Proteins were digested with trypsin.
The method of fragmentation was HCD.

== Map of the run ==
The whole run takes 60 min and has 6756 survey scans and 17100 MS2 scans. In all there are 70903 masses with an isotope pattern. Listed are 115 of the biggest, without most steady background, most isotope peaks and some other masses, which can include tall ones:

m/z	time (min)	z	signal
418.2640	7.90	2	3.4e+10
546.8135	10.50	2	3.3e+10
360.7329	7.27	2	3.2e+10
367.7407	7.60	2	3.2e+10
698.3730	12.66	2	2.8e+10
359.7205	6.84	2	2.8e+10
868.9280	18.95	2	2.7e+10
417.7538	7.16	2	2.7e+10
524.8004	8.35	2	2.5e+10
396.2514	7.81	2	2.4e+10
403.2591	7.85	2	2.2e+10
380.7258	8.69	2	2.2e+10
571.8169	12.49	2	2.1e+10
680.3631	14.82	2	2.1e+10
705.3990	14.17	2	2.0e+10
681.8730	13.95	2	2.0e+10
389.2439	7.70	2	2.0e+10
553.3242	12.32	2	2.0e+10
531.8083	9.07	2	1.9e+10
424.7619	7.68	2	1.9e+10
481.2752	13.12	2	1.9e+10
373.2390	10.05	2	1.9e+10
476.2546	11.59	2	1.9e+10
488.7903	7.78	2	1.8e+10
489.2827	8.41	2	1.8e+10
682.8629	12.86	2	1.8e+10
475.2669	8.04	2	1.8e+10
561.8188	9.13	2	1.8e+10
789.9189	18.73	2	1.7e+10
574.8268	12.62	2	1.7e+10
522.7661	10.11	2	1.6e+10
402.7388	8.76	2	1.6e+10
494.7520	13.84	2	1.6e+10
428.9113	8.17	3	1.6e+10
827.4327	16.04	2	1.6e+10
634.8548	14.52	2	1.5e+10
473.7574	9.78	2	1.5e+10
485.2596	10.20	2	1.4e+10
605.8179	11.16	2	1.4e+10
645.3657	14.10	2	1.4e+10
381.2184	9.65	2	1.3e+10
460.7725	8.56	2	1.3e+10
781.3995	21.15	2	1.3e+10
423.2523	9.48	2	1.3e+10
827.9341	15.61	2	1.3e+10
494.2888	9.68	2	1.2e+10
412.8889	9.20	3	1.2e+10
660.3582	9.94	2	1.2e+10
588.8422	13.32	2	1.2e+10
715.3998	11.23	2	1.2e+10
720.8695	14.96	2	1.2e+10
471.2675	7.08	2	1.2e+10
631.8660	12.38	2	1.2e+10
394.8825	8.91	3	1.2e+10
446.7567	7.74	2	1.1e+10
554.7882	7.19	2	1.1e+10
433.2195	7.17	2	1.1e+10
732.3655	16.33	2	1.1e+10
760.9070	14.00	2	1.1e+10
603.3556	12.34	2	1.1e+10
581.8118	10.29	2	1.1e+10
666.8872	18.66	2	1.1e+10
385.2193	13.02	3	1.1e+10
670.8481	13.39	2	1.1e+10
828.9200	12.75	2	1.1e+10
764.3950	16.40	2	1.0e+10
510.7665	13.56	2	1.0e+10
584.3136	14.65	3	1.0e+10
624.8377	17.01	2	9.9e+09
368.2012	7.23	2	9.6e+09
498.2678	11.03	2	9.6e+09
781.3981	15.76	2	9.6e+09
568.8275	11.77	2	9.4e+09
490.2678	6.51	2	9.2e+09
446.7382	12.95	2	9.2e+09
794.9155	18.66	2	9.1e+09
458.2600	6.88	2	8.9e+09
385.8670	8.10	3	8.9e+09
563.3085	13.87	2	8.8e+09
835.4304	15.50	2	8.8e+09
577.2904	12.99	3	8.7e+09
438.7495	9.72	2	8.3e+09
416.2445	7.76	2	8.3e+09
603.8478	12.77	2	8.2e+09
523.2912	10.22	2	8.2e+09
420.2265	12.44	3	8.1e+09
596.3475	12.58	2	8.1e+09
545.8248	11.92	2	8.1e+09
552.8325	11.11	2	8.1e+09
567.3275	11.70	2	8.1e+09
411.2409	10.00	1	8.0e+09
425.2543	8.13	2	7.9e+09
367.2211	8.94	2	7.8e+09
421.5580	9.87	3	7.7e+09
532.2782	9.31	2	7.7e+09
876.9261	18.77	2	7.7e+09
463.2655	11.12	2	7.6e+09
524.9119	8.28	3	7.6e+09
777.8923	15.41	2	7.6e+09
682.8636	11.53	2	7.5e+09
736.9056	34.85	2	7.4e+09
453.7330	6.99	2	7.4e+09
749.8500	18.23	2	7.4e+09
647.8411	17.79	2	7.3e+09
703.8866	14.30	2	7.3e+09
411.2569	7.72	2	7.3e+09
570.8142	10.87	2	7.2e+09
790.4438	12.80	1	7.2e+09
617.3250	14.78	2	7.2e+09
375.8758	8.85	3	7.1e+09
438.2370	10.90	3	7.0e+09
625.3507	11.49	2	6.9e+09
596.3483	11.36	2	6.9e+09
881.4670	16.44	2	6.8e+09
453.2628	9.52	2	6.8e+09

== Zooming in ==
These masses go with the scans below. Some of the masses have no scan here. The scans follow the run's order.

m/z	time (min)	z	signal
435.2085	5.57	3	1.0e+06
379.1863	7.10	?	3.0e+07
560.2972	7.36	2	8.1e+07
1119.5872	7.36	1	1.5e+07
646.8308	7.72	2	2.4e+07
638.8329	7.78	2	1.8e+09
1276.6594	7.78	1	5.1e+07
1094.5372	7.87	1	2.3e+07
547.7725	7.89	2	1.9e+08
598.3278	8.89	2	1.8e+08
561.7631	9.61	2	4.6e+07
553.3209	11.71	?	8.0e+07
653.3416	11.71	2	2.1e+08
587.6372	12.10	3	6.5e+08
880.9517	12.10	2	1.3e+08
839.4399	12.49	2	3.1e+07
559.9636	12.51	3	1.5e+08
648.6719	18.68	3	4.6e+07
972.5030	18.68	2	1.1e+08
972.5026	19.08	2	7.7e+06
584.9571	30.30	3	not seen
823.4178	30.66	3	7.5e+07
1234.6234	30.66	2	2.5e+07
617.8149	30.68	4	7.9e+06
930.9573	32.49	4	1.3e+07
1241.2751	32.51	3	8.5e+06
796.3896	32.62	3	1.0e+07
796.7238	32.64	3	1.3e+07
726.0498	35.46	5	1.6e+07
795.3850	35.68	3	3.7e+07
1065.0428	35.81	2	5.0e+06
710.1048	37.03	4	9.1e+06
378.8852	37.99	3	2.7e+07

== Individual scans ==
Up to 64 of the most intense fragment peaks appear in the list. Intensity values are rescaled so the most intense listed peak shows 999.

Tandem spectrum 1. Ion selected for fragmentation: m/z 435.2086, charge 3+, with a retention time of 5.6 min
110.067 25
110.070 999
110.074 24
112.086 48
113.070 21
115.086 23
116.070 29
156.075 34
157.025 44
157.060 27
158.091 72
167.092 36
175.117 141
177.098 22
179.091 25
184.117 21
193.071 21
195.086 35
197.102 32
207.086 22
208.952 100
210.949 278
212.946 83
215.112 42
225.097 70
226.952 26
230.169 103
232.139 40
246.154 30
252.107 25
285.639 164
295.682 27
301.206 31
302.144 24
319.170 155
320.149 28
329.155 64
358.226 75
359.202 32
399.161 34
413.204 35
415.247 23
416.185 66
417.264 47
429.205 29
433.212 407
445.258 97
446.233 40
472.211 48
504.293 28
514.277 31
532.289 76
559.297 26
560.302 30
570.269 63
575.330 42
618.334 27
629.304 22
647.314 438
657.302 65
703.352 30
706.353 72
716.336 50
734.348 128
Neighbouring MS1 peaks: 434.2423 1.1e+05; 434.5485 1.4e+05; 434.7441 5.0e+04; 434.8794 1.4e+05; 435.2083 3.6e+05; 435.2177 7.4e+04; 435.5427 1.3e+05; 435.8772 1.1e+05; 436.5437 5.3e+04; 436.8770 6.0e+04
Putative peptide: [TMT6plex]-AGSSDSHNSGR
Certainty: almost certain, 99%
Matched peaks:
110.070 → imm H
647.314 → b5
433.212 → y4
285.639 → y5^2
319.170 → y3
175.117 → y1
734.348 → b6
230.169 → whole tag
445.258 → b3
532.289 → b4
358.226 → b2
706.353 → a6
158.091 → y1-NH3
225.097 → internal SH
416.185 → y4-NH3
657.302 → y6
329.155 → y6^2
570.269 → y5
716.336 → b6-H2O
112.086 → imm R-NH3
417.264 → a3
215.112 → y2-NH3
232.139 → y2
197.102 → internal SH-CO
301.206 → b1
514.277 → b4-H2O
429.205 → parent-H2O^3
320.149 → y6-H2O^2
504.293 → a4
252.107 → internal HN
302.144 → y3-NH3
207.086 → internal SH-H2O
629.304 → b5-H2O

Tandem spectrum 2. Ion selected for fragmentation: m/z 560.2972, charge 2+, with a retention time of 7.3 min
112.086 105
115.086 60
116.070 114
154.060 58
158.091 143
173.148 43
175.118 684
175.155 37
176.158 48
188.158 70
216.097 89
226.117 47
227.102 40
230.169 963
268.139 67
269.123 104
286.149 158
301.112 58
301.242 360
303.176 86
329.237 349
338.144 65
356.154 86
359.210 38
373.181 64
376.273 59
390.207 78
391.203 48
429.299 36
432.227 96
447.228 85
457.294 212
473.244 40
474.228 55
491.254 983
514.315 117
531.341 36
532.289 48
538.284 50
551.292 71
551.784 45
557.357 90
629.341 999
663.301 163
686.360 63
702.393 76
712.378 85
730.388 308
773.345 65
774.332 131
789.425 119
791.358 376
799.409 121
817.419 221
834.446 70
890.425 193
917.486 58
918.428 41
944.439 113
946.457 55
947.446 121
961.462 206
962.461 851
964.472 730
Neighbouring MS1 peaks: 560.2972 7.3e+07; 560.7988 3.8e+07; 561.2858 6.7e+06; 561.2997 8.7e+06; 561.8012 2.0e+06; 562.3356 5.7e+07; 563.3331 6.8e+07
Putative peptide: [TMT6plex]-VQGDTSQR
Certainty: almost certain, 99%
Matched peaks:
629.341 → b4
491.254 → y4
230.169 → whole tag
175.118 → y1
791.358 → y7
301.242 → a1
329.237 → b1
730.388 → b5
817.419 → b6
457.294 → b2
663.301 → y6
286.149 → y2-NH3
158.091 → y1-NH3
774.332 → y7-NH3
799.409 → b6-H2O
789.425 → a6
514.315 → b3
112.086 → imm R-NH3
216.097 → internal SQ
303.176 → y2
712.378 → b5-H2O
390.207 → y3
702.393 → a5
551.292 → parent-H2O^2
773.345 → y7-H2O
373.181 → y3-NH3
301.112 → internal QGD
474.228 → y4-NH3
551.784 → parent-NH3^2
473.244 → y4-H2O
429.299 → a2

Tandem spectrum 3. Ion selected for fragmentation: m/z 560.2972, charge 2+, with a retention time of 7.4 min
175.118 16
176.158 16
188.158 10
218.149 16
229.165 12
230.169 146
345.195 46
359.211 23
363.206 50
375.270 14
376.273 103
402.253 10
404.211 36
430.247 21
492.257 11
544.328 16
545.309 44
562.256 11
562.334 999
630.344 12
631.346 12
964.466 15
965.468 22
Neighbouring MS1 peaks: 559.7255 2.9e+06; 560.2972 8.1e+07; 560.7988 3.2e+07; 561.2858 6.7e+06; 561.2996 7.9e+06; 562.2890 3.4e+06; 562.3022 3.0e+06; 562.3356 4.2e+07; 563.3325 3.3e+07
Putative peptide: [TMT6plex]-VQGDTSQR
Certainty: about even, 60%
Matched peaks:
230.169 → whole tag
175.118 → y1

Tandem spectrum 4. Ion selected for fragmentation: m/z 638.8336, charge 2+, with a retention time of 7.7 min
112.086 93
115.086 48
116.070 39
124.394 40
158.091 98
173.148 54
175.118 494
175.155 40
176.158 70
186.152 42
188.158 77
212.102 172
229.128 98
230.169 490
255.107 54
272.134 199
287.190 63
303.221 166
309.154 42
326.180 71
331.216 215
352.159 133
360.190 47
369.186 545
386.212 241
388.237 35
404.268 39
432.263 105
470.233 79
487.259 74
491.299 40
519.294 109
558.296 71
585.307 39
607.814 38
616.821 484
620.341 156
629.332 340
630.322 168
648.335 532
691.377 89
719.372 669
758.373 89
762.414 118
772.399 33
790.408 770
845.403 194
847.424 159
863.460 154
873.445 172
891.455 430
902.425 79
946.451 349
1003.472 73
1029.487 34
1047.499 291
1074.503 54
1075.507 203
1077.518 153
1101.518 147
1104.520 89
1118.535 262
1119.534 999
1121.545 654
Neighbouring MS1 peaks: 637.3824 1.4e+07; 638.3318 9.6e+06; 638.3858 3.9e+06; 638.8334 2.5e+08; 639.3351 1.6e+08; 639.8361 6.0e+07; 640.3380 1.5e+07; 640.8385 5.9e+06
Putative peptide: [TMT6plex]-TTSEAATPNR
Certainty: almost certain, 99%
Matched peaks:
790.408 → b6
719.372 → b5
369.186 → y3-NH3
648.335 → b4
175.118 → y1
230.169 → whole tag
891.455 → b7
946.451 → y9
629.332 → y6
386.212 → y3
331.216 → b1
272.134 → y2-NH3
845.403 → y8
212.102 → internal PN
873.445 → b7-H2O
630.322 → parent-NH3^2
303.221 → a1
620.341 → a4
863.460 → a7
762.414 → a6
519.294 → b3
432.263 → b2
158.091 → y1-NH3
112.086 → imm R-NH3
691.377 → a5
758.373 → y7
470.233 → y4-NH3
487.259 → y4
558.296 → y5
491.299 → a3
404.268 → a2
772.399 → b6-H2O

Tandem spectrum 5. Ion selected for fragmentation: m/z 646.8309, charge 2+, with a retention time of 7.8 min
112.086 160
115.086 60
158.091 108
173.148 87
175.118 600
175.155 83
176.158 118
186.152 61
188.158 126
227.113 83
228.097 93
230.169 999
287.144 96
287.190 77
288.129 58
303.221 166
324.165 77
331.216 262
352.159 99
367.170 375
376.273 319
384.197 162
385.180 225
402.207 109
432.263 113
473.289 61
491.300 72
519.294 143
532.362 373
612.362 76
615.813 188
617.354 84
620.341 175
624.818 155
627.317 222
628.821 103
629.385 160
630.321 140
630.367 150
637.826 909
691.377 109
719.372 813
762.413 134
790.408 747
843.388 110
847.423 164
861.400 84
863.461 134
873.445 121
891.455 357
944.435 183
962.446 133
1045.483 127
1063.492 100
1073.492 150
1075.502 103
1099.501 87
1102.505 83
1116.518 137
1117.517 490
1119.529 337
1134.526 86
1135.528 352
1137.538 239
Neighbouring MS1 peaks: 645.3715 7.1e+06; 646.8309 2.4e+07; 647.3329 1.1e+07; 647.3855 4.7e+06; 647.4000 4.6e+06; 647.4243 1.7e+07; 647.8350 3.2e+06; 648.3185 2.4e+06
Relative to scan 4, the neutral mass is about 15.99 Da heavier. The peaks in common include that scan's b1, b2, b3, b5, b6, b7 and y1. Moved by the same mass: scan 4's y3 to 402.207, y8 to 861.400, y9 to 962.446.
Putative peptide: [TMT6plex]-TTSEAATP[Oxidation]NR
Certainty: about even, 60%
Matched peaks:
230.169 → whole tag
637.826 → parent-H2O^2
719.372 → b5
790.408 → b6
175.118 → y1
891.455 → b7
331.216 → b1
385.180 → y3-NH3
627.317 → y6-H2O
944.435 → y9-H2O
303.221 → a1
384.197 → y3-H2O
112.086 → imm R-NH3
519.294 → b3
630.321 → b4-H2O
863.461 → a7
762.413 → a6
962.446 → y9
873.445 → b7-H2O
432.263 → b2
843.388 → y8-H2O
691.377 → a5
402.207 → y3
158.091 → y1-NH3
228.097 → internal P[Oxidation]N
861.400 → y8
491.300 → a3

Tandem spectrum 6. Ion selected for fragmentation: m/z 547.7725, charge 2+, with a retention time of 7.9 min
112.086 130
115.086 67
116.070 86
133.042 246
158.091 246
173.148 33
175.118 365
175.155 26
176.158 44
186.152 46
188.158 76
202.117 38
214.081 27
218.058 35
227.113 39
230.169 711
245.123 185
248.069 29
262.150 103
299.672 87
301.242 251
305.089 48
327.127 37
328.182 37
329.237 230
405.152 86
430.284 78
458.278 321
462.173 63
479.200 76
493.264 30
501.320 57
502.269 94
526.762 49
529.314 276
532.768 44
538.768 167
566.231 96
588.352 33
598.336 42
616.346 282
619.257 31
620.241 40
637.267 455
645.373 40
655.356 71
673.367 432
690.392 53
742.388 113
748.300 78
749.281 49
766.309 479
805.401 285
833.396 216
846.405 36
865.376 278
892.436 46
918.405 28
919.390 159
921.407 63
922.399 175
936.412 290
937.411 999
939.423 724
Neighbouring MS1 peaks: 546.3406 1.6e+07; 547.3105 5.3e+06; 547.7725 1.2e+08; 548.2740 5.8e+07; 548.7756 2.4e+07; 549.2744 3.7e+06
Putative peptide: [TMT6plex]-VEASGC[Carbamidomethyl]SR
Certainty: almost certain, 99%
Matched peaks:
230.169 → whole tag
766.309 → y7
637.267 → y6
673.367 → b5
175.118 → y1
458.278 → b2
805.401 → a6
616.346 → b4
529.314 → b3
301.242 → a1
133.042 → imm C(cam)
158.091 → y1-NH3
329.237 → b1
833.396 → b6
245.123 → y2-NH3
538.768 → parent-H2O^2
112.086 → imm R-NH3
262.150 → y2
566.231 → y5
405.152 → y3-NH3
430.284 → a2
748.300 → y7-H2O
479.200 → y4
655.356 → b5-H2O
462.173 → y4-NH3
501.320 → a3
749.281 → y7-NH3
305.089 → internal SGC[Carbamidomethyl]
598.336 → b4-H2O
645.373 → a5
620.241 → y6-NH3
218.058 → internal GC[Carbamidomethyl]
588.352 → a4
619.257 → y6-H2O
248.069 → internal C[Carbamidomethyl]S

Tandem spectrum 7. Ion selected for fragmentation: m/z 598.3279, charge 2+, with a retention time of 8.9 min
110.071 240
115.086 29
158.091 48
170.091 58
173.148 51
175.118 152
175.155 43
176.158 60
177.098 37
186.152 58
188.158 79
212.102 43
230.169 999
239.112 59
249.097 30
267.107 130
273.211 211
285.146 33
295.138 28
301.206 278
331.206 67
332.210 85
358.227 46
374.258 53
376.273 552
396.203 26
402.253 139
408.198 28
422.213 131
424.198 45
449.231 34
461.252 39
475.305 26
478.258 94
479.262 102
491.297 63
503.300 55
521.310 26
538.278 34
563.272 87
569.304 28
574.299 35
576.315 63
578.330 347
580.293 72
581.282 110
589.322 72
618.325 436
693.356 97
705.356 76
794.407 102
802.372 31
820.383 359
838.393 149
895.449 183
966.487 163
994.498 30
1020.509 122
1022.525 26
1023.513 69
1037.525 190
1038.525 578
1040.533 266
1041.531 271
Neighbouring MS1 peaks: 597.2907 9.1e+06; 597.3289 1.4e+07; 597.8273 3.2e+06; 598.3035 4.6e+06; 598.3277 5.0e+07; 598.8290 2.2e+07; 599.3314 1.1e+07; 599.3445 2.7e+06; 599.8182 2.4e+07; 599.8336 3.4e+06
Putative peptide: [TMT6plex]-ATTDSDK[TMT6plex]
Certainty: almost certain, 99%
Matched peaks:
230.169 → whole tag
376.273 → y1
618.325 → b4
820.383 → b6
578.330 → y3
301.206 → b1
273.211 → a1
895.449 → y6
402.253 → b2
794.407 → y5
693.356 → y4
705.356 → b5
589.322 → parent-H2O^2
491.297 → y2
503.300 → b3
374.258 → a2
802.372 → b6-H2O
475.305 → a3

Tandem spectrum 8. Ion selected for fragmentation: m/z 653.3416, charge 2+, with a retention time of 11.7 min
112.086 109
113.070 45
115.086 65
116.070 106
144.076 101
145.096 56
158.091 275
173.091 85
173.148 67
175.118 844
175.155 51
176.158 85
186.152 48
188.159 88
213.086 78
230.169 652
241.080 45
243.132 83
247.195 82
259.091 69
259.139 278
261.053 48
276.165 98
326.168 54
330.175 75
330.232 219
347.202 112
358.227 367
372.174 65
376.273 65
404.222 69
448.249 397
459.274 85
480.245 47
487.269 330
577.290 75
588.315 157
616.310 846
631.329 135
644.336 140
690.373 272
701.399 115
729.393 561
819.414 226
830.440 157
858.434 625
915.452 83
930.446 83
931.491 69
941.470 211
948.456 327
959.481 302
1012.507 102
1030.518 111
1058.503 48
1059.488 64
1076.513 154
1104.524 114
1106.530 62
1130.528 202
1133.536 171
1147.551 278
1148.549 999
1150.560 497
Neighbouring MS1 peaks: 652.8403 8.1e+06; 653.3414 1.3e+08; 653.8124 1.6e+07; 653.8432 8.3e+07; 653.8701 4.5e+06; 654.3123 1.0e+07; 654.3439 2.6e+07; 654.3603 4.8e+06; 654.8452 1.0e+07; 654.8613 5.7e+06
Putative peptide: [TMT6plex]-QEELETATR
Certainty: almost certain, 99%
Matched peaks:
616.310 → b3
175.118 → y1
230.169 → whole tag
858.434 → b5
729.393 → b4
448.249 → y4
358.227 → b1
487.269 → b2
948.456 → y8
959.481 → b6
259.139 → y2-NH3
158.091 → y1-NH3
690.373 → y6
819.414 → y7
330.232 → a1
941.470 → b6-H2O
588.315 → a3
830.440 → a5
644.336 → parent-H2O^2
701.399 → a4
347.202 → y3
1030.518 → b7
112.086 → imm R-NH3
1012.507 → b7-H2O
276.165 → y2
173.091 → internal TA
459.274 → a2
930.446 → y8-H2O
243.132 → internal EL
330.175 → y3-NH3
577.290 → y5
259.091 → internal EE
931.491 → a6
372.174 → internal EEL
145.096 → internal TA-CO
241.080 → internal EE-H2O

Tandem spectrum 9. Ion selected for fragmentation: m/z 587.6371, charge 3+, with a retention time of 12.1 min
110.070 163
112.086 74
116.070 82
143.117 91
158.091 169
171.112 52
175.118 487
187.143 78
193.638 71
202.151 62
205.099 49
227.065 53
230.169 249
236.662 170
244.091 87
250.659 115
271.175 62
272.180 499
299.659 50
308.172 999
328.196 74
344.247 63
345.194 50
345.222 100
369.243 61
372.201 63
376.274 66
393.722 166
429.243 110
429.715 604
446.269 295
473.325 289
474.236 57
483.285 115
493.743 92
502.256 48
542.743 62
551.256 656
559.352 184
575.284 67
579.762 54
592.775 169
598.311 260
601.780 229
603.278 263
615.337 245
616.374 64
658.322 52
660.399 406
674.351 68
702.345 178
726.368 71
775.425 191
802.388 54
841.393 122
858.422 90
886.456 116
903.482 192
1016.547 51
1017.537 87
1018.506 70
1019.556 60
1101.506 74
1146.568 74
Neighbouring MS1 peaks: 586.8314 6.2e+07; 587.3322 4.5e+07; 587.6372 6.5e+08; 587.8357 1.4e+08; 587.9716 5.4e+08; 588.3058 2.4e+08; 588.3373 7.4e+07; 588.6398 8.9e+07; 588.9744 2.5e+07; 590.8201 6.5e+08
Putative peptide: [TMT6plex]-RNDQDQDTITGLR
Certainty: almost certain, 99%
Matched peaks:
308.172 → b3^2
551.256 → b7^2
429.715 → b5^2
175.118 → y1
660.399 → y6
446.269 → y4
598.311 → b3-NH3
230.169 → whole tag
615.337 → b3
601.780 → b8^2
903.482 → y8
775.425 → y7
559.352 → y5
158.091 → y1-NH3
592.775 → b8-H2O^2
841.393 → b5-NH3
886.456 → y8-NH3
250.659 → b2^2
483.285 → b2-NH3
429.243 → y4-NH3
345.222 → y3
493.743 → b6^2
143.117 → internal GL-CO
858.422 → b5
244.091 → internal DQ
112.086 → imm R-NH3
1101.506 → b7
1146.568 → y10
328.196 → y3-NH3
726.368 → b4-NH3
193.638 → b1^2
1018.506 → y9
372.201 → b4^2
271.175 → y2-NH3
542.743 → b7-NH3^2
658.322 → b9^2
171.112 → internal GL
299.659 → b3-NH3^2

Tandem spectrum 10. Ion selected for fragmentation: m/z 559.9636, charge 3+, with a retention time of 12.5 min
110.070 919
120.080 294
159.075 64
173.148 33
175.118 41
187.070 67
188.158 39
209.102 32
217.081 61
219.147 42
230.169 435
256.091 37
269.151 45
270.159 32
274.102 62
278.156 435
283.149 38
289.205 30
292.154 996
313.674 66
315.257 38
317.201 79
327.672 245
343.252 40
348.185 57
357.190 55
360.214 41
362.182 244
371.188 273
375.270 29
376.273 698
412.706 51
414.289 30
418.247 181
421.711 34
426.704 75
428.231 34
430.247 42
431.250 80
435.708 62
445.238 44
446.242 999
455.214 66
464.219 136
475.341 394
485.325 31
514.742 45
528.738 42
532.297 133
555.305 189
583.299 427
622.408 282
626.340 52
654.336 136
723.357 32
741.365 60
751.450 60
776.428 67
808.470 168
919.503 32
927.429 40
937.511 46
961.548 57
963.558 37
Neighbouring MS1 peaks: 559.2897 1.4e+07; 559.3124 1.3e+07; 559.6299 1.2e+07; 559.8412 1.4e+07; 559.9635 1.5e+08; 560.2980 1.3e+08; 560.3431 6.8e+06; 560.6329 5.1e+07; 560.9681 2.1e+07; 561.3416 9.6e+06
Putative peptide: [TMT6plex]-SEHASEGEFVK[TMT6plex]
Certainty: almost certain, 99%
Matched peaks:
446.242 → b2
292.154 → b3^2
110.070 → imm H
376.273 → y1
230.169 → whole tag
583.299 → b3
475.341 → y2
120.080 → imm F
622.408 → y3
371.188 → b5^2
327.672 → b4^2
362.182 → b5-H2O^2
555.305 → a3
418.247 → a2
808.470 → y5
654.336 → b4
464.219 → b7^2
317.201 → b1
426.704 → b6-H2O^2
187.070 → internal EG
455.214 → b7-H2O^2
159.075 → internal AS
274.102 → internal SEG
435.708 → b6^2
217.081 → internal SE
741.365 → b5
751.450 → y4
626.340 → a4
937.511 → y6
528.738 → b8^2
927.429 → b7
283.149 → b3-H2O^2
256.091 → internal SEG-H2O
428.231 → b2-H2O
209.102 → internal HA
723.357 → b5-H2O
919.503 → y6-H2O
289.205 → a1

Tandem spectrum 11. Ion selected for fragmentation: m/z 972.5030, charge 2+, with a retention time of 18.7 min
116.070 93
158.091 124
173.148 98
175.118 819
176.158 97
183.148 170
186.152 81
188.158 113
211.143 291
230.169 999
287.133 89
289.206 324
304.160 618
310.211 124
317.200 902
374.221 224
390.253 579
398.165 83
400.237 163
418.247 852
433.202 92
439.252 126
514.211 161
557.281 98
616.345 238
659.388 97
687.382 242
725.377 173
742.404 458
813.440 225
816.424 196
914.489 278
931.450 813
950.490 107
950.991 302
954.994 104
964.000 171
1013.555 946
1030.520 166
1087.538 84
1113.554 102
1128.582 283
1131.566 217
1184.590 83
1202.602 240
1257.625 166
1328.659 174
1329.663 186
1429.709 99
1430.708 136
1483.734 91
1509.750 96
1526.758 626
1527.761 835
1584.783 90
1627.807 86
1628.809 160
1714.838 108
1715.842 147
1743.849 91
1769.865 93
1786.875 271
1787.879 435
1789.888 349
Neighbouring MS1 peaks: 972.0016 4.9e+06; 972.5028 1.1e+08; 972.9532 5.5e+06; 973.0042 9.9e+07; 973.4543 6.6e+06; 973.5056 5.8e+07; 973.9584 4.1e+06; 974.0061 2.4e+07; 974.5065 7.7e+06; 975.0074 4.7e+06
Putative peptide: [TMT6plex]-STPTAEDVTAPLVEER
Certainty: almost certain, 99%
Matched peaks:
230.169 → whole tag
1013.555 → y9
317.200 → b1
418.247 → b2
1527.761 → y14 isotope
175.118 → y1
931.450 → b7
1526.758 → y14
304.160 → y2
390.253 → a2
742.404 → y6
289.206 → a1
211.143 → internal PL
1128.582 → y10
914.489 → y8
687.382 → b5
1202.602 → b10
616.345 → b4
813.440 → y7
1131.566 → b9
816.424 → b6
1329.663 → y12 isotope
1328.659 → y12
725.377 → y6-NH3
183.148 → internal PL-CO
1257.625 → y11
1030.520 → b8
400.237 → b2-H2O
514.211 → internal PTAED
1628.809 → y15 isotope
1430.708 → y13 isotope
439.252 → internal PLVE
158.091 → y1-NH3
310.211 → internal PLV
1113.554 → b9-H2O
1429.709 → y13
659.388 → a5
433.202 → y3
287.133 → y2-NH3
1627.807 → y15
1184.590 → b10-H2O

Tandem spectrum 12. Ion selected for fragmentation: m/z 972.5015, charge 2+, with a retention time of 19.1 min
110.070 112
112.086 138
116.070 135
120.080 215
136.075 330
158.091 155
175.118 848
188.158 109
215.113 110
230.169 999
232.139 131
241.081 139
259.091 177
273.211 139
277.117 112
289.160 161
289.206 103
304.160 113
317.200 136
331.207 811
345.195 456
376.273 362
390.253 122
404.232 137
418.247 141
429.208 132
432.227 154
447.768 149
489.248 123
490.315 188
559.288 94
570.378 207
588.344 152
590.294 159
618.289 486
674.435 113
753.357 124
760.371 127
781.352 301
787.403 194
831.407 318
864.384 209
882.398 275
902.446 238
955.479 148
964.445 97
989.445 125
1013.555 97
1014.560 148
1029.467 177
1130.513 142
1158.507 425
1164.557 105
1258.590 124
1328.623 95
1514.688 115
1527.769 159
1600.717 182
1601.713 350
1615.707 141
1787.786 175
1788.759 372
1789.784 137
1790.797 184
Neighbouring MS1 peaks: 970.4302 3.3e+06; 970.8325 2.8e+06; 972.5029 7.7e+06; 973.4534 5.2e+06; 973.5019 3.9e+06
Same precursor as scan 11 and at about the same time. Recurring here: that scan's b1, b2, y1, y2 and y9.
Putative peptide: [TMT6plex]-STPTAEDVTAPLVEER
Certainty: highly likely, 90%
Matched peaks:
230.169 → whole tag
175.118 → y1
158.091 → y1-NH3
418.247 → b2
112.086 → imm R-NH3
317.200 → b1
390.253 → a2
304.160 → y2
289.206 → a1
1013.555 → y9

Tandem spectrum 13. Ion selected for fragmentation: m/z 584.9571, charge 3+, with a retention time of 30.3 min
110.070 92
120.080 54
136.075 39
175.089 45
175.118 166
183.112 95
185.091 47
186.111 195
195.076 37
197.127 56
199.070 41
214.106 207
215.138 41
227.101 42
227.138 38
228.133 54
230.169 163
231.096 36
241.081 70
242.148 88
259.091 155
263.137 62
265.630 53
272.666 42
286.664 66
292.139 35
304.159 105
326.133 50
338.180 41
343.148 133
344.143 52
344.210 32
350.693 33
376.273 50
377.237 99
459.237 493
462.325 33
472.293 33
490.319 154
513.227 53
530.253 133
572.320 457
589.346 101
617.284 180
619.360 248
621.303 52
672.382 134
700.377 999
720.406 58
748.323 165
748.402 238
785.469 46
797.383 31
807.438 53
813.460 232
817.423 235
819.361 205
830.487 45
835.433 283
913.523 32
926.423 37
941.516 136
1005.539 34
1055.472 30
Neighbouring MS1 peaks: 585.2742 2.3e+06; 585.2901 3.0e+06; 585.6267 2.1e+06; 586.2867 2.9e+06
Putative peptide: [TMT6plex]-FLEESVAMSPEER
Certainty: almost certain, 99%
Matched peaks:
835.433 → b5
619.360 → b3
748.402 → b4
817.423 → b5-H2O
819.361 → y7
617.284 → y5
175.118 → y1
748.323 → y6
230.169 → whole tag
490.319 → b2
530.253 → y4
304.159 → y2
377.237 → b1
720.406 → a4
120.080 → imm F
807.438 → a5
513.227 → y4-NH3
265.630 → y4^2
1005.539 → b7
462.325 → a2

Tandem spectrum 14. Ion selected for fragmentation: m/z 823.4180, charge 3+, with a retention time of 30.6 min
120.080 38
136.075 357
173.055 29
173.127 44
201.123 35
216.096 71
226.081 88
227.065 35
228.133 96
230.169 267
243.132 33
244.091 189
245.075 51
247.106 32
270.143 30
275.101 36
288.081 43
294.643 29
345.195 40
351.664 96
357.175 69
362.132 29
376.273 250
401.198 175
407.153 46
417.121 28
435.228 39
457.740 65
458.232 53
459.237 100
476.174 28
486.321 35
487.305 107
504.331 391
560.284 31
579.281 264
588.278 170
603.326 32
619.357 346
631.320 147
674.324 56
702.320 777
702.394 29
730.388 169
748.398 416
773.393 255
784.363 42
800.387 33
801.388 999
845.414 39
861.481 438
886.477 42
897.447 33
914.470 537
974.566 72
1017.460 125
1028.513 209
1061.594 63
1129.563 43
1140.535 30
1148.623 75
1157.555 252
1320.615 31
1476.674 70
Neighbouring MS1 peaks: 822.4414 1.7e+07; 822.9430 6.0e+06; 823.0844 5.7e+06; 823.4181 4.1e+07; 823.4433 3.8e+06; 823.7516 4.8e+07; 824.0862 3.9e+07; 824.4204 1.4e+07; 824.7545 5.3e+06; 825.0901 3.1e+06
Putative peptide: [TMT6plex]-DNENVINEYSSILEDQK[TMT6plex]
Certainty: almost certain, 99%
Matched peaks:
801.388 → b5
702.320 → b4
914.470 → b6
861.481 → y5
748.398 → y4
504.331 → y2
136.075 → imm Y
619.357 → y3
230.169 → whole tag
773.393 → a5
1157.555 → b8
376.273 → y1
1028.513 → b7
244.091 → internal NE
588.278 → b3
730.388 → y4-H2O
487.305 → y2-NH3
459.237 → b2
228.133 → internal IN
226.081 → internal NE-H2O
1148.623 → y8
974.566 → y6
216.096 → internal NE-CO
1476.674 → b11-H2O
357.175 → internal INE
1061.594 → y7
674.324 → a4
245.075 → internal ED
407.153 → internal NEY
173.127 → internal SI-CO
1129.563 → a8
784.363 → b5-NH3
886.477 → a6
345.195 → b1
201.123 → internal SI
486.321 → y2-H2O
227.065 → internal ED-H2O
897.447 → b6-NH3
243.132 → internal LE
560.284 → a3
1320.615 → b9
1140.535 → b8-NH3

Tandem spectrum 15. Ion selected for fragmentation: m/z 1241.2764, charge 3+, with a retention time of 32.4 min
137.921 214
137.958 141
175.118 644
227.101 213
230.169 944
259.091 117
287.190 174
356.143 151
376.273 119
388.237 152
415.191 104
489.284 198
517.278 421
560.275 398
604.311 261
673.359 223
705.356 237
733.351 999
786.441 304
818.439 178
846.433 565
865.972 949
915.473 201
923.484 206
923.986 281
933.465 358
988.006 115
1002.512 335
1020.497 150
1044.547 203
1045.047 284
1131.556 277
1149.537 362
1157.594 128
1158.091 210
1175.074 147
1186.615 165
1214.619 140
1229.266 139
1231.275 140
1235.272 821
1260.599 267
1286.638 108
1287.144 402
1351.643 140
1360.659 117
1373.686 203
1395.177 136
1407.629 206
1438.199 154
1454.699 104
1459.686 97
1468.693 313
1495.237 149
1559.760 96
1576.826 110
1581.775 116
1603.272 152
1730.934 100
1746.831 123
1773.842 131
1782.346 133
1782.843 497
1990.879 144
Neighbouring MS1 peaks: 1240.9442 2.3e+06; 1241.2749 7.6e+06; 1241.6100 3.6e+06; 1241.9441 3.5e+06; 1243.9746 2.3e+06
Putative peptide: [TMT6plex]-GTESEISSEGSGGPELEDK[TMT6plex]LEESEILGAQER selected as M+1
Certainty: almost certain, 99%
Matched peaks:
733.351 → b5
865.972 → y13^2
230.169 → whole tag
1235.272 → parent-NH3^3
175.118 → y1
846.433 → b6
517.278 → b3
1287.144 → y22^2 isotope
560.275 → y5
1149.537 → b9
933.465 → b7
1002.512 → y9
786.441 → y7
1045.047 → y16^2 isotope
923.986 → y14^2 isotope
1131.556 → y10
1260.599 → y11
604.311 → b4
705.356 → a5
673.359 → y6
227.101 → internal PE
1158.091 → y18^2 isotope
923.484 → y14^2
1407.629 → b13
1373.686 → y12
1044.547 → y16^2
489.284 → a3
818.439 → a6
287.190 → b1
1438.199 → y25^2
388.237 → b2
1020.497 → b8
1990.879 → b18
1214.619 → y20^2
1351.643 → b22-NH3^2
1773.842 → b30^2
1157.594 → y18^2
259.091 → internal EE
988.006 → y15^2
1286.638 → y22^2
415.191 → y3-NH3
1730.934 → y13
1459.686 → b24-NH3^2

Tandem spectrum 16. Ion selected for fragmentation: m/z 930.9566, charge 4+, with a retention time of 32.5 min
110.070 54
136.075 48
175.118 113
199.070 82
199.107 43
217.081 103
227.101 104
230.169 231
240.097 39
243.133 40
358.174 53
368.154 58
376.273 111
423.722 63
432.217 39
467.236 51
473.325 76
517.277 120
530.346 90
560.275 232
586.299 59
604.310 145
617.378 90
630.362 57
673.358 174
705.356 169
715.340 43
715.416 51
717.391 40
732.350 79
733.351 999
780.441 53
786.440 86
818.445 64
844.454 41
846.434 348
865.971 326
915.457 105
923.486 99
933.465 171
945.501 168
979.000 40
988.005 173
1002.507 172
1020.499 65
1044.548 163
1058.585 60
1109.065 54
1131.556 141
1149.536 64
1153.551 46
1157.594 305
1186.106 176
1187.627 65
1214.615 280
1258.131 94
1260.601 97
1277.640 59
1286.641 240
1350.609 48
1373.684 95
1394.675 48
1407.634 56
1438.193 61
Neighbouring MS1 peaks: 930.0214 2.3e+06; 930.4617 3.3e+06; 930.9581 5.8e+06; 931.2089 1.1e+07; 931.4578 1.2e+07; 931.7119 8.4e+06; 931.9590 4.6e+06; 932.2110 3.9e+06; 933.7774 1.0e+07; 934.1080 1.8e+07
Putative peptide: [TMT6plex]-GTESEISSEGSGGPELEDK[TMT6plex]LEESEILGAQER
Certainty: almost certain, 99%
Matched peaks:
733.351 → b5
846.434 → b6
865.971 → y13^2
1157.594 → y18^2
1214.615 → y20^2
1286.641 → y22^2
560.275 → y5
230.169 → whole tag
1186.106 → y19^2
673.358 → y6
988.005 → y15^2
1002.507 → y9
933.465 → b7
705.356 → a5
1044.548 → y16^2
604.310 → b4
1131.556 → y10
517.277 → b3
175.118 → y1
915.457 → b7-H2O
227.101 → internal PE
217.081 → internal ES
923.486 → y14^2
1260.601 → y11
1373.684 → y12
1258.131 → y21^2
786.440 → y7
199.070 → internal ES-H2O
1020.499 → b8
1149.536 → b9
818.445 → a6
1438.193 → y25^2
586.299 → b4-H2O
1277.640 → y22-H2O^2
1407.634 → b13
1109.065 → y17^2
715.416 → internal LEDK[TMT6plex]
1350.609 → b12
1394.675 → y24^2
199.107 → internal PE-CO
715.340 → b5-H2O
243.133 → internal EI
979.000 → y15-H2O^2
432.217 → y3

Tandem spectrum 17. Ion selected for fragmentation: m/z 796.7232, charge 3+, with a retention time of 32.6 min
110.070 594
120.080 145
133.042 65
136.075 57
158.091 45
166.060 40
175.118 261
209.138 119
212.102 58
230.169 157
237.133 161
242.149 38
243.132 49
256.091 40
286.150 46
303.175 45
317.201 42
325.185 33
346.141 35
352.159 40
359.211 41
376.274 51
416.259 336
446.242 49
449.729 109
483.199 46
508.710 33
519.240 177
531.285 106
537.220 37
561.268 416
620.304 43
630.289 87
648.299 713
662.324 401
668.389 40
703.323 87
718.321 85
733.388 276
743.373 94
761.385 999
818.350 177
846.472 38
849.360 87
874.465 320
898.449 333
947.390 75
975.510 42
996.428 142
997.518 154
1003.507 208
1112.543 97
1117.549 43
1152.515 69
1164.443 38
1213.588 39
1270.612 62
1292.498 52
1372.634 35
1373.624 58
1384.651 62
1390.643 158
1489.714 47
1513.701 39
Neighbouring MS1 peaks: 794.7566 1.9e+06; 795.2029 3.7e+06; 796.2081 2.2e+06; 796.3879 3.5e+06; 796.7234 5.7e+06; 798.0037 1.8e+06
Putative peptide: [TMT6plex]-SEDSILENGTDVHVMDLQR selected as M+1
Certainty: almost certain, 98%
Matched peaks:
761.385 → b5
648.299 → b4
110.070 → imm H
561.268 → b3
662.324 → y5
416.259 → y3
898.449 → y7
874.465 → b6
733.388 → a5
175.118 → y1
1003.507 → b7
237.133 → internal VH
1390.643 → b11
230.169 → whole tag
997.518 → y8
209.138 → internal VH-CO
449.729 → y7^2
531.285 → y4
1112.543 → y9
743.373 → b5-H2O
630.289 → b4-H2O
1270.612 → y11
1384.651 → y12
1373.624 → b11-NH3
243.132 → internal LE
446.242 → b2
1489.714 → b12
483.199 → internal HVMD
286.150 → y2-NH3
158.091 → y1-NH3
303.175 → y2
620.304 → a4
1117.549 → b8
975.510 → a7
317.201 → b1
352.159 → internal DVH
1213.588 → y10
1513.701 → y13
242.149 → internal LQ
846.472 → a6
1372.634 → b11-H2O
346.141 → internal VMD

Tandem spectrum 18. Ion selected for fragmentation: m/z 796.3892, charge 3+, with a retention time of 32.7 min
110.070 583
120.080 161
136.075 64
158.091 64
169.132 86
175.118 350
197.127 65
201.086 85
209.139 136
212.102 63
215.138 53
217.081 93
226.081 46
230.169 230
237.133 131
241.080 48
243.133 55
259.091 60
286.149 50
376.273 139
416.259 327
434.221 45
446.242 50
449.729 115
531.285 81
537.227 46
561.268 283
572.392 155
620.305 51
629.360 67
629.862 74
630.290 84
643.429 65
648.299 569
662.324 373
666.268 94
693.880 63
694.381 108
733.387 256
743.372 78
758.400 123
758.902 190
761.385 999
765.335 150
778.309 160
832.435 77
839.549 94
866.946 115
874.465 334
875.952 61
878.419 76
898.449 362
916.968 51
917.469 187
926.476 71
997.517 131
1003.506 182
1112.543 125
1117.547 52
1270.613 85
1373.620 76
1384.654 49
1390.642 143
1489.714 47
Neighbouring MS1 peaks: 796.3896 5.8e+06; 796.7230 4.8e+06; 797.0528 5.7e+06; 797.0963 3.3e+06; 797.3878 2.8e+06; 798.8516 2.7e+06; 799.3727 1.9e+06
Putative peptide: [TMT6plex]-SEDSILENGTDVHVMDLQR
Certainty: almost certain, 99%
Matched peaks:
761.385 → b5
110.070 → imm H
648.299 → b4
662.324 → y5
898.449 → y7
175.118 → y1
874.465 → b6
416.259 → y3
561.268 → b3
733.387 → a5
230.169 → whole tag
1003.506 → b7
1390.642 → b11
209.139 → internal VH-CO
237.133 → internal VH
997.517 → y8
1112.543 → y9
449.729 → y7^2
217.081 → internal TD
1270.613 → y11
630.290 → b4-H2O
531.285 → y4
743.372 → b5-H2O
1373.620 → b11-NH3
158.091 → y1-NH3
243.133 → internal LE
215.138 → internal LE-CO
1117.547 → b8
620.305 → a4
446.242 → b2
286.149 → y2-NH3
1384.654 → y12
1489.714 → b12

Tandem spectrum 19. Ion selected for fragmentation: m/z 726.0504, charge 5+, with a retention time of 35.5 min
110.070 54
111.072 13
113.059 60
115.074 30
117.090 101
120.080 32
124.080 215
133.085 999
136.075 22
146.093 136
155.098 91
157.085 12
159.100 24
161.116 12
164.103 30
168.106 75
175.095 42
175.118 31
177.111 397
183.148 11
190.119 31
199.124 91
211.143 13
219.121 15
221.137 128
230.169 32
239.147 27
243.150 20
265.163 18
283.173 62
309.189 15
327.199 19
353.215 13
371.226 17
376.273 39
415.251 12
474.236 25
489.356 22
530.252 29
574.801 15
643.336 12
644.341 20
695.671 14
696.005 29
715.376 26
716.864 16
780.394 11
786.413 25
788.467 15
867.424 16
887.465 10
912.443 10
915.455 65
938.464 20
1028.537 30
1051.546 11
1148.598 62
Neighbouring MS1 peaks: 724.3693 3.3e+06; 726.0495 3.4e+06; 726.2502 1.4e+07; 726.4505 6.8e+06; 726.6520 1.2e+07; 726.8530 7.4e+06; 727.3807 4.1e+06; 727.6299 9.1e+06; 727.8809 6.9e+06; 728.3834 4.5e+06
Putative peptide: no reliable match

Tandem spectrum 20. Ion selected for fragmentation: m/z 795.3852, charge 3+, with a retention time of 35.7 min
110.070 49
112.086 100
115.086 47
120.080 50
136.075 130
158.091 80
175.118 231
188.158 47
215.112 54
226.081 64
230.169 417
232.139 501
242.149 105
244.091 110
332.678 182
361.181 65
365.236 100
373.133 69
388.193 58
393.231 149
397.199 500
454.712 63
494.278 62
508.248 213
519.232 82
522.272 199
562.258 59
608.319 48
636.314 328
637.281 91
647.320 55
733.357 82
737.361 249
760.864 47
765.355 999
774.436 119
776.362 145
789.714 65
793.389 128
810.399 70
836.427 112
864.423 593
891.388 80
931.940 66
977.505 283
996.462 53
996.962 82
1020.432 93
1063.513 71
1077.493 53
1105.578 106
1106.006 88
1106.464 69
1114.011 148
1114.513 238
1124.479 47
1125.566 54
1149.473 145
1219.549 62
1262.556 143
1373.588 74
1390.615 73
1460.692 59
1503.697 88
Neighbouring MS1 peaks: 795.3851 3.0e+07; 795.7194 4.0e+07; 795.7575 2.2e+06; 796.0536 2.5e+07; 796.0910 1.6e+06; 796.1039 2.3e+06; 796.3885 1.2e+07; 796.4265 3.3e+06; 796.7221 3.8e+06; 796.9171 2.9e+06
Putative peptide: [TMT6plex]-YENEVLQLEEDERFEGR
Certainty: almost certain, 99%
Matched peaks:
765.355 → b4
864.423 → b5
232.139 → y2
397.199 → y6^2
230.169 → whole tag
636.314 → b3
977.505 → b6
737.361 → a4
175.118 → y1
508.248 → y4
522.272 → b2
332.678 → y5^2
393.231 → b1
1149.473 → y9-NH3
776.362 → y6-NH3
1262.556 → y10-NH3
136.075 → imm Y
793.389 → y6
836.427 → a5
244.091 → internal EN
242.149 → internal LQ
112.086 → imm R-NH3
365.236 → a1
1020.432 → y8-NH3
1503.697 → y12-NH3
996.962 → y16^2 isotope
519.232 → y8^2
891.388 → y7-NH3
158.091 → y1-NH3
1390.615 → y11-NH3
810.399 → y13^2
373.133 → internal ENE
931.940 → y15^2
361.181 → y3
789.714 → parent-NH3^3
226.081 → internal EN-H2O
454.712 → y7^2
494.278 → a2
562.258 → internal ERFE
388.193 → y6-H2O^2
647.320 → y5-NH3
215.112 → y2-NH3
996.462 → y16^2
120.080 → imm F
608.319 → a3
760.864 → y12^2

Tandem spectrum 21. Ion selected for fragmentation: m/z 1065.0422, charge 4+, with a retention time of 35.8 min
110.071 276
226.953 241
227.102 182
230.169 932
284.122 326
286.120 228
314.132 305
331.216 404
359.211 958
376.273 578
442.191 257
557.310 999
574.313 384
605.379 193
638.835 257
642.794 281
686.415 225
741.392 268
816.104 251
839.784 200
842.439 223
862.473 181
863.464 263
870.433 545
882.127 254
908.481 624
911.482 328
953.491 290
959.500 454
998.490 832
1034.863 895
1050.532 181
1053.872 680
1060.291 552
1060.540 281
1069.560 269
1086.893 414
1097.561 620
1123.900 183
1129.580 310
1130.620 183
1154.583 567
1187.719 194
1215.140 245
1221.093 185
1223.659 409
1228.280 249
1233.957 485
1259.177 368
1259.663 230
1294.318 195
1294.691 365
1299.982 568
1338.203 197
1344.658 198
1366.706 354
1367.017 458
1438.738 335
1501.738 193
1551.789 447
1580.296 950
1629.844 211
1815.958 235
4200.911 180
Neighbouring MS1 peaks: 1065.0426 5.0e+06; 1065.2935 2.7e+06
Putative peptide: [TMT6plex]-EPTPSEQVGPEGSGSAAGESK[TMT6plex]PVLTEEERQEQTK[TMT6plex] selected as M+1
Certainty: almost certain, 99%
Matched peaks:
557.310 → b3
359.211 → b1
1580.296 → y26^2
230.169 → whole tag
1034.863 → y25^3
998.490 → b7
1053.872 → y26^3
908.481 → y13^2
1097.561 → b8
376.273 → y1
1299.982 → y33^3
1154.583 → b9
1060.291 → parent-H2O^4
870.433 → b6
1233.957 → y31^3
959.500 → y23^3
1551.789 → y25^2
1086.893 → y27^3
1223.659 → y17^2
331.216 → a1
574.313 → y7^2
1259.177 → y18^2
1294.691 → y19^2
1366.706 → y21^2
1438.738 → y23^2
911.482 → y21^3
284.122 → internal GPE
1129.580 → y28^3
314.132 → internal PSE
1060.540 → parent-NH3^4
1069.560 → a8
741.392 → b5
863.464 → y19^3
442.191 → internal PSEQ
638.835 → y8^2
816.104 → y17^3
1215.140 → y17-NH3^2
1815.958 → y13
842.439 → a6
1629.844 → y27^2
839.784 → y18^3
1338.203 → y20^2
605.379 → y3
1130.620 → y15^2
227.102 → internal PE
862.473 → y5

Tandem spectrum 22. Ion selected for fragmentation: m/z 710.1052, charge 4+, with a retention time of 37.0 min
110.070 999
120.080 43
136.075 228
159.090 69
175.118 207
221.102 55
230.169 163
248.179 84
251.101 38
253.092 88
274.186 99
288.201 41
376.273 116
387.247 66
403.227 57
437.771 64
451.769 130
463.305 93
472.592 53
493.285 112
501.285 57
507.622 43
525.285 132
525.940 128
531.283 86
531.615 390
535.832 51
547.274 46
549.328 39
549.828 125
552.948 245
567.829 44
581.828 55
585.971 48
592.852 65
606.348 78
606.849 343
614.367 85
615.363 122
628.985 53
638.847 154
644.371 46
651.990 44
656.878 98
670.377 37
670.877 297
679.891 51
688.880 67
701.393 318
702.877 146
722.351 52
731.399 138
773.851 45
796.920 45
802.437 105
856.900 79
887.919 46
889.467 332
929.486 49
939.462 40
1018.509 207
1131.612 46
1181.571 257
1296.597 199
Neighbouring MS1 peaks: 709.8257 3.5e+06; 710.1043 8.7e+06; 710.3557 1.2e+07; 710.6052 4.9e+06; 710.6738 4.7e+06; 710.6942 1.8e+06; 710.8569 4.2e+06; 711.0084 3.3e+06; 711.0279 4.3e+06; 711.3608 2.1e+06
Putative peptide: [TMT6plex]-GK[TMT6plex]EEM[Oxidation]LNQHDYESASLQEVR
Certainty: almost certain, 99%
Matched peaks:
110.070 → imm H
889.467 → y8
1181.571 → y10
552.948 → b10^3
136.075 → imm Y
1018.509 → y9
175.118 → y1
1296.597 → y11
230.169 → whole tag
638.847 → b7^2
702.877 → b8^2
731.399 → y6
525.285 → b5^2
451.769 → b4^2
802.437 → y7
274.186 → y2
253.092 → internal HD
531.283 → y4
387.247 → b3^2
403.227 → y3
581.828 → b6^2
644.371 → y5

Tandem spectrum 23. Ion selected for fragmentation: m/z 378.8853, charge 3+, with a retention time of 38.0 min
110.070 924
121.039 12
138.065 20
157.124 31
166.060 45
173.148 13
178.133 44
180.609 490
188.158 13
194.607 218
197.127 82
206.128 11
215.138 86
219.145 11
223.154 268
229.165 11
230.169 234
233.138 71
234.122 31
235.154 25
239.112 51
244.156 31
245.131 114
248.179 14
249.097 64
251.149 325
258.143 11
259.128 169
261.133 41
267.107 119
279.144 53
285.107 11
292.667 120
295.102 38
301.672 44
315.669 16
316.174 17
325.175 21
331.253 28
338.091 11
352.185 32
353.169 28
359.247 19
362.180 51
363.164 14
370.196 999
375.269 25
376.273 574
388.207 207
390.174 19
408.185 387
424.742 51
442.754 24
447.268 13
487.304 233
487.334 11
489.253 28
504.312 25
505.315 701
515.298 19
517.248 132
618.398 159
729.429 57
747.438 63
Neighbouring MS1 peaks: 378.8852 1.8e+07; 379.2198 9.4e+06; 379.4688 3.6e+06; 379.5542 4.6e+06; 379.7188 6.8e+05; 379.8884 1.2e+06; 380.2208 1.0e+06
Putative peptide: HIHELEK[TMT6plex]
Certainty: almost certain, 98%
Matched peaks:
370.196 → b3-H2O
110.070 → imm H
505.315 → y2
376.273 → y1
251.149 → b2
223.154 → a2
230.169 → whole tag
487.304 → y2-H2O
194.607 → b3^2
388.207 → b3
259.128 → b4^2
618.398 → y3
517.248 → b4
267.107 → internal HE
233.138 → b2-H2O
249.097 → internal HE-H2O
747.438 → y4
729.429 → y4-H2O
239.112 → internal HE-CO
244.156 → y2-H2O^2
489.253 → a4
442.754 → y5^2
359.247 → y1-NH3
315.669 → b5^2

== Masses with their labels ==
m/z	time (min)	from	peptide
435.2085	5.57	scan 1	[TMT6plex]-AGSSDSHNSGR
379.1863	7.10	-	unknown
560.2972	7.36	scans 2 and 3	[TMT6plex]-VQGDTSQR
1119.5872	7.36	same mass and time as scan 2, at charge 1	[TMT6plex]-VQGDTSQR
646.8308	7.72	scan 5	[TMT6plex]-TTSEAATP[Oxidation]NR (uncertain)
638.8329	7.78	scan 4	[TMT6plex]-TTSEAATPNR
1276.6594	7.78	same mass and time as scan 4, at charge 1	[TMT6plex]-TTSEAATPNR
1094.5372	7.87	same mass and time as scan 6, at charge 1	[TMT6plex]-VEASGC[Carbamidomethyl]SR
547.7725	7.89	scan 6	[TMT6plex]-VEASGC[Carbamidomethyl]SR
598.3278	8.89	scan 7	[TMT6plex]-ATTDSDK[TMT6plex]
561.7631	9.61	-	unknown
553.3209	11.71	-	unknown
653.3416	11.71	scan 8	[TMT6plex]-QEELETATR
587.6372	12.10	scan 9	[TMT6plex]-RNDQDQDTITGLR
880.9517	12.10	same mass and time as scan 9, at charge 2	[TMT6plex]-RNDQDQDTITGLR
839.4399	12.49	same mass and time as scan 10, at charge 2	[TMT6plex]-SEHASEGEFVK[TMT6plex]
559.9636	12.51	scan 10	[TMT6plex]-SEHASEGEFVK[TMT6plex]
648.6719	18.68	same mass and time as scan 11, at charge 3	[TMT6plex]-STPTAEDVTAPLVEER
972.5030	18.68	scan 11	[TMT6plex]-STPTAEDVTAPLVEER
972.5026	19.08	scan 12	[TMT6plex]-STPTAEDVTAPLVEER
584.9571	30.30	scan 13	[TMT6plex]-FLEESVAMSPEER
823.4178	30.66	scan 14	[TMT6plex]-DNENVINEYSSILEDQK[TMT6plex]
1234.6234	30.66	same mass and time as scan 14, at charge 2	[TMT6plex]-DNENVINEYSSILEDQK[TMT6plex]
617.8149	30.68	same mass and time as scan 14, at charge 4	[TMT6plex]-DNENVINEYSSILEDQK[TMT6plex]
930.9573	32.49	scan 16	[TMT6plex]-GTESEISSEGSGGPELEDK[TMT6plex]LEESEILGAQER
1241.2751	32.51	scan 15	[TMT6plex]-GTESEISSEGSGGPELEDK[TMT6plex]LEESEILGAQER selected as M+1
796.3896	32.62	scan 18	[TMT6plex]-SEDSILENGTDVHVMDLQR
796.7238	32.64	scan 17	[TMT6plex]-SEDSILENGTDVHVMDLQR selected as M+1
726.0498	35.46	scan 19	unknown
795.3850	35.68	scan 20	[TMT6plex]-YENEVLQLEEDERFEGR
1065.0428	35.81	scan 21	[TMT6plex]-EPTPSEQVGPEGSGSAAGESK[TMT6plex]PVLTEEERQEQTK[TMT6plex] selected as M+1
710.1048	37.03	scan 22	[TMT6plex]-GK[TMT6plex]EEM[Oxidation]LNQHDYESASLQEVR
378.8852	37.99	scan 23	HIHELEK[TMT6plex]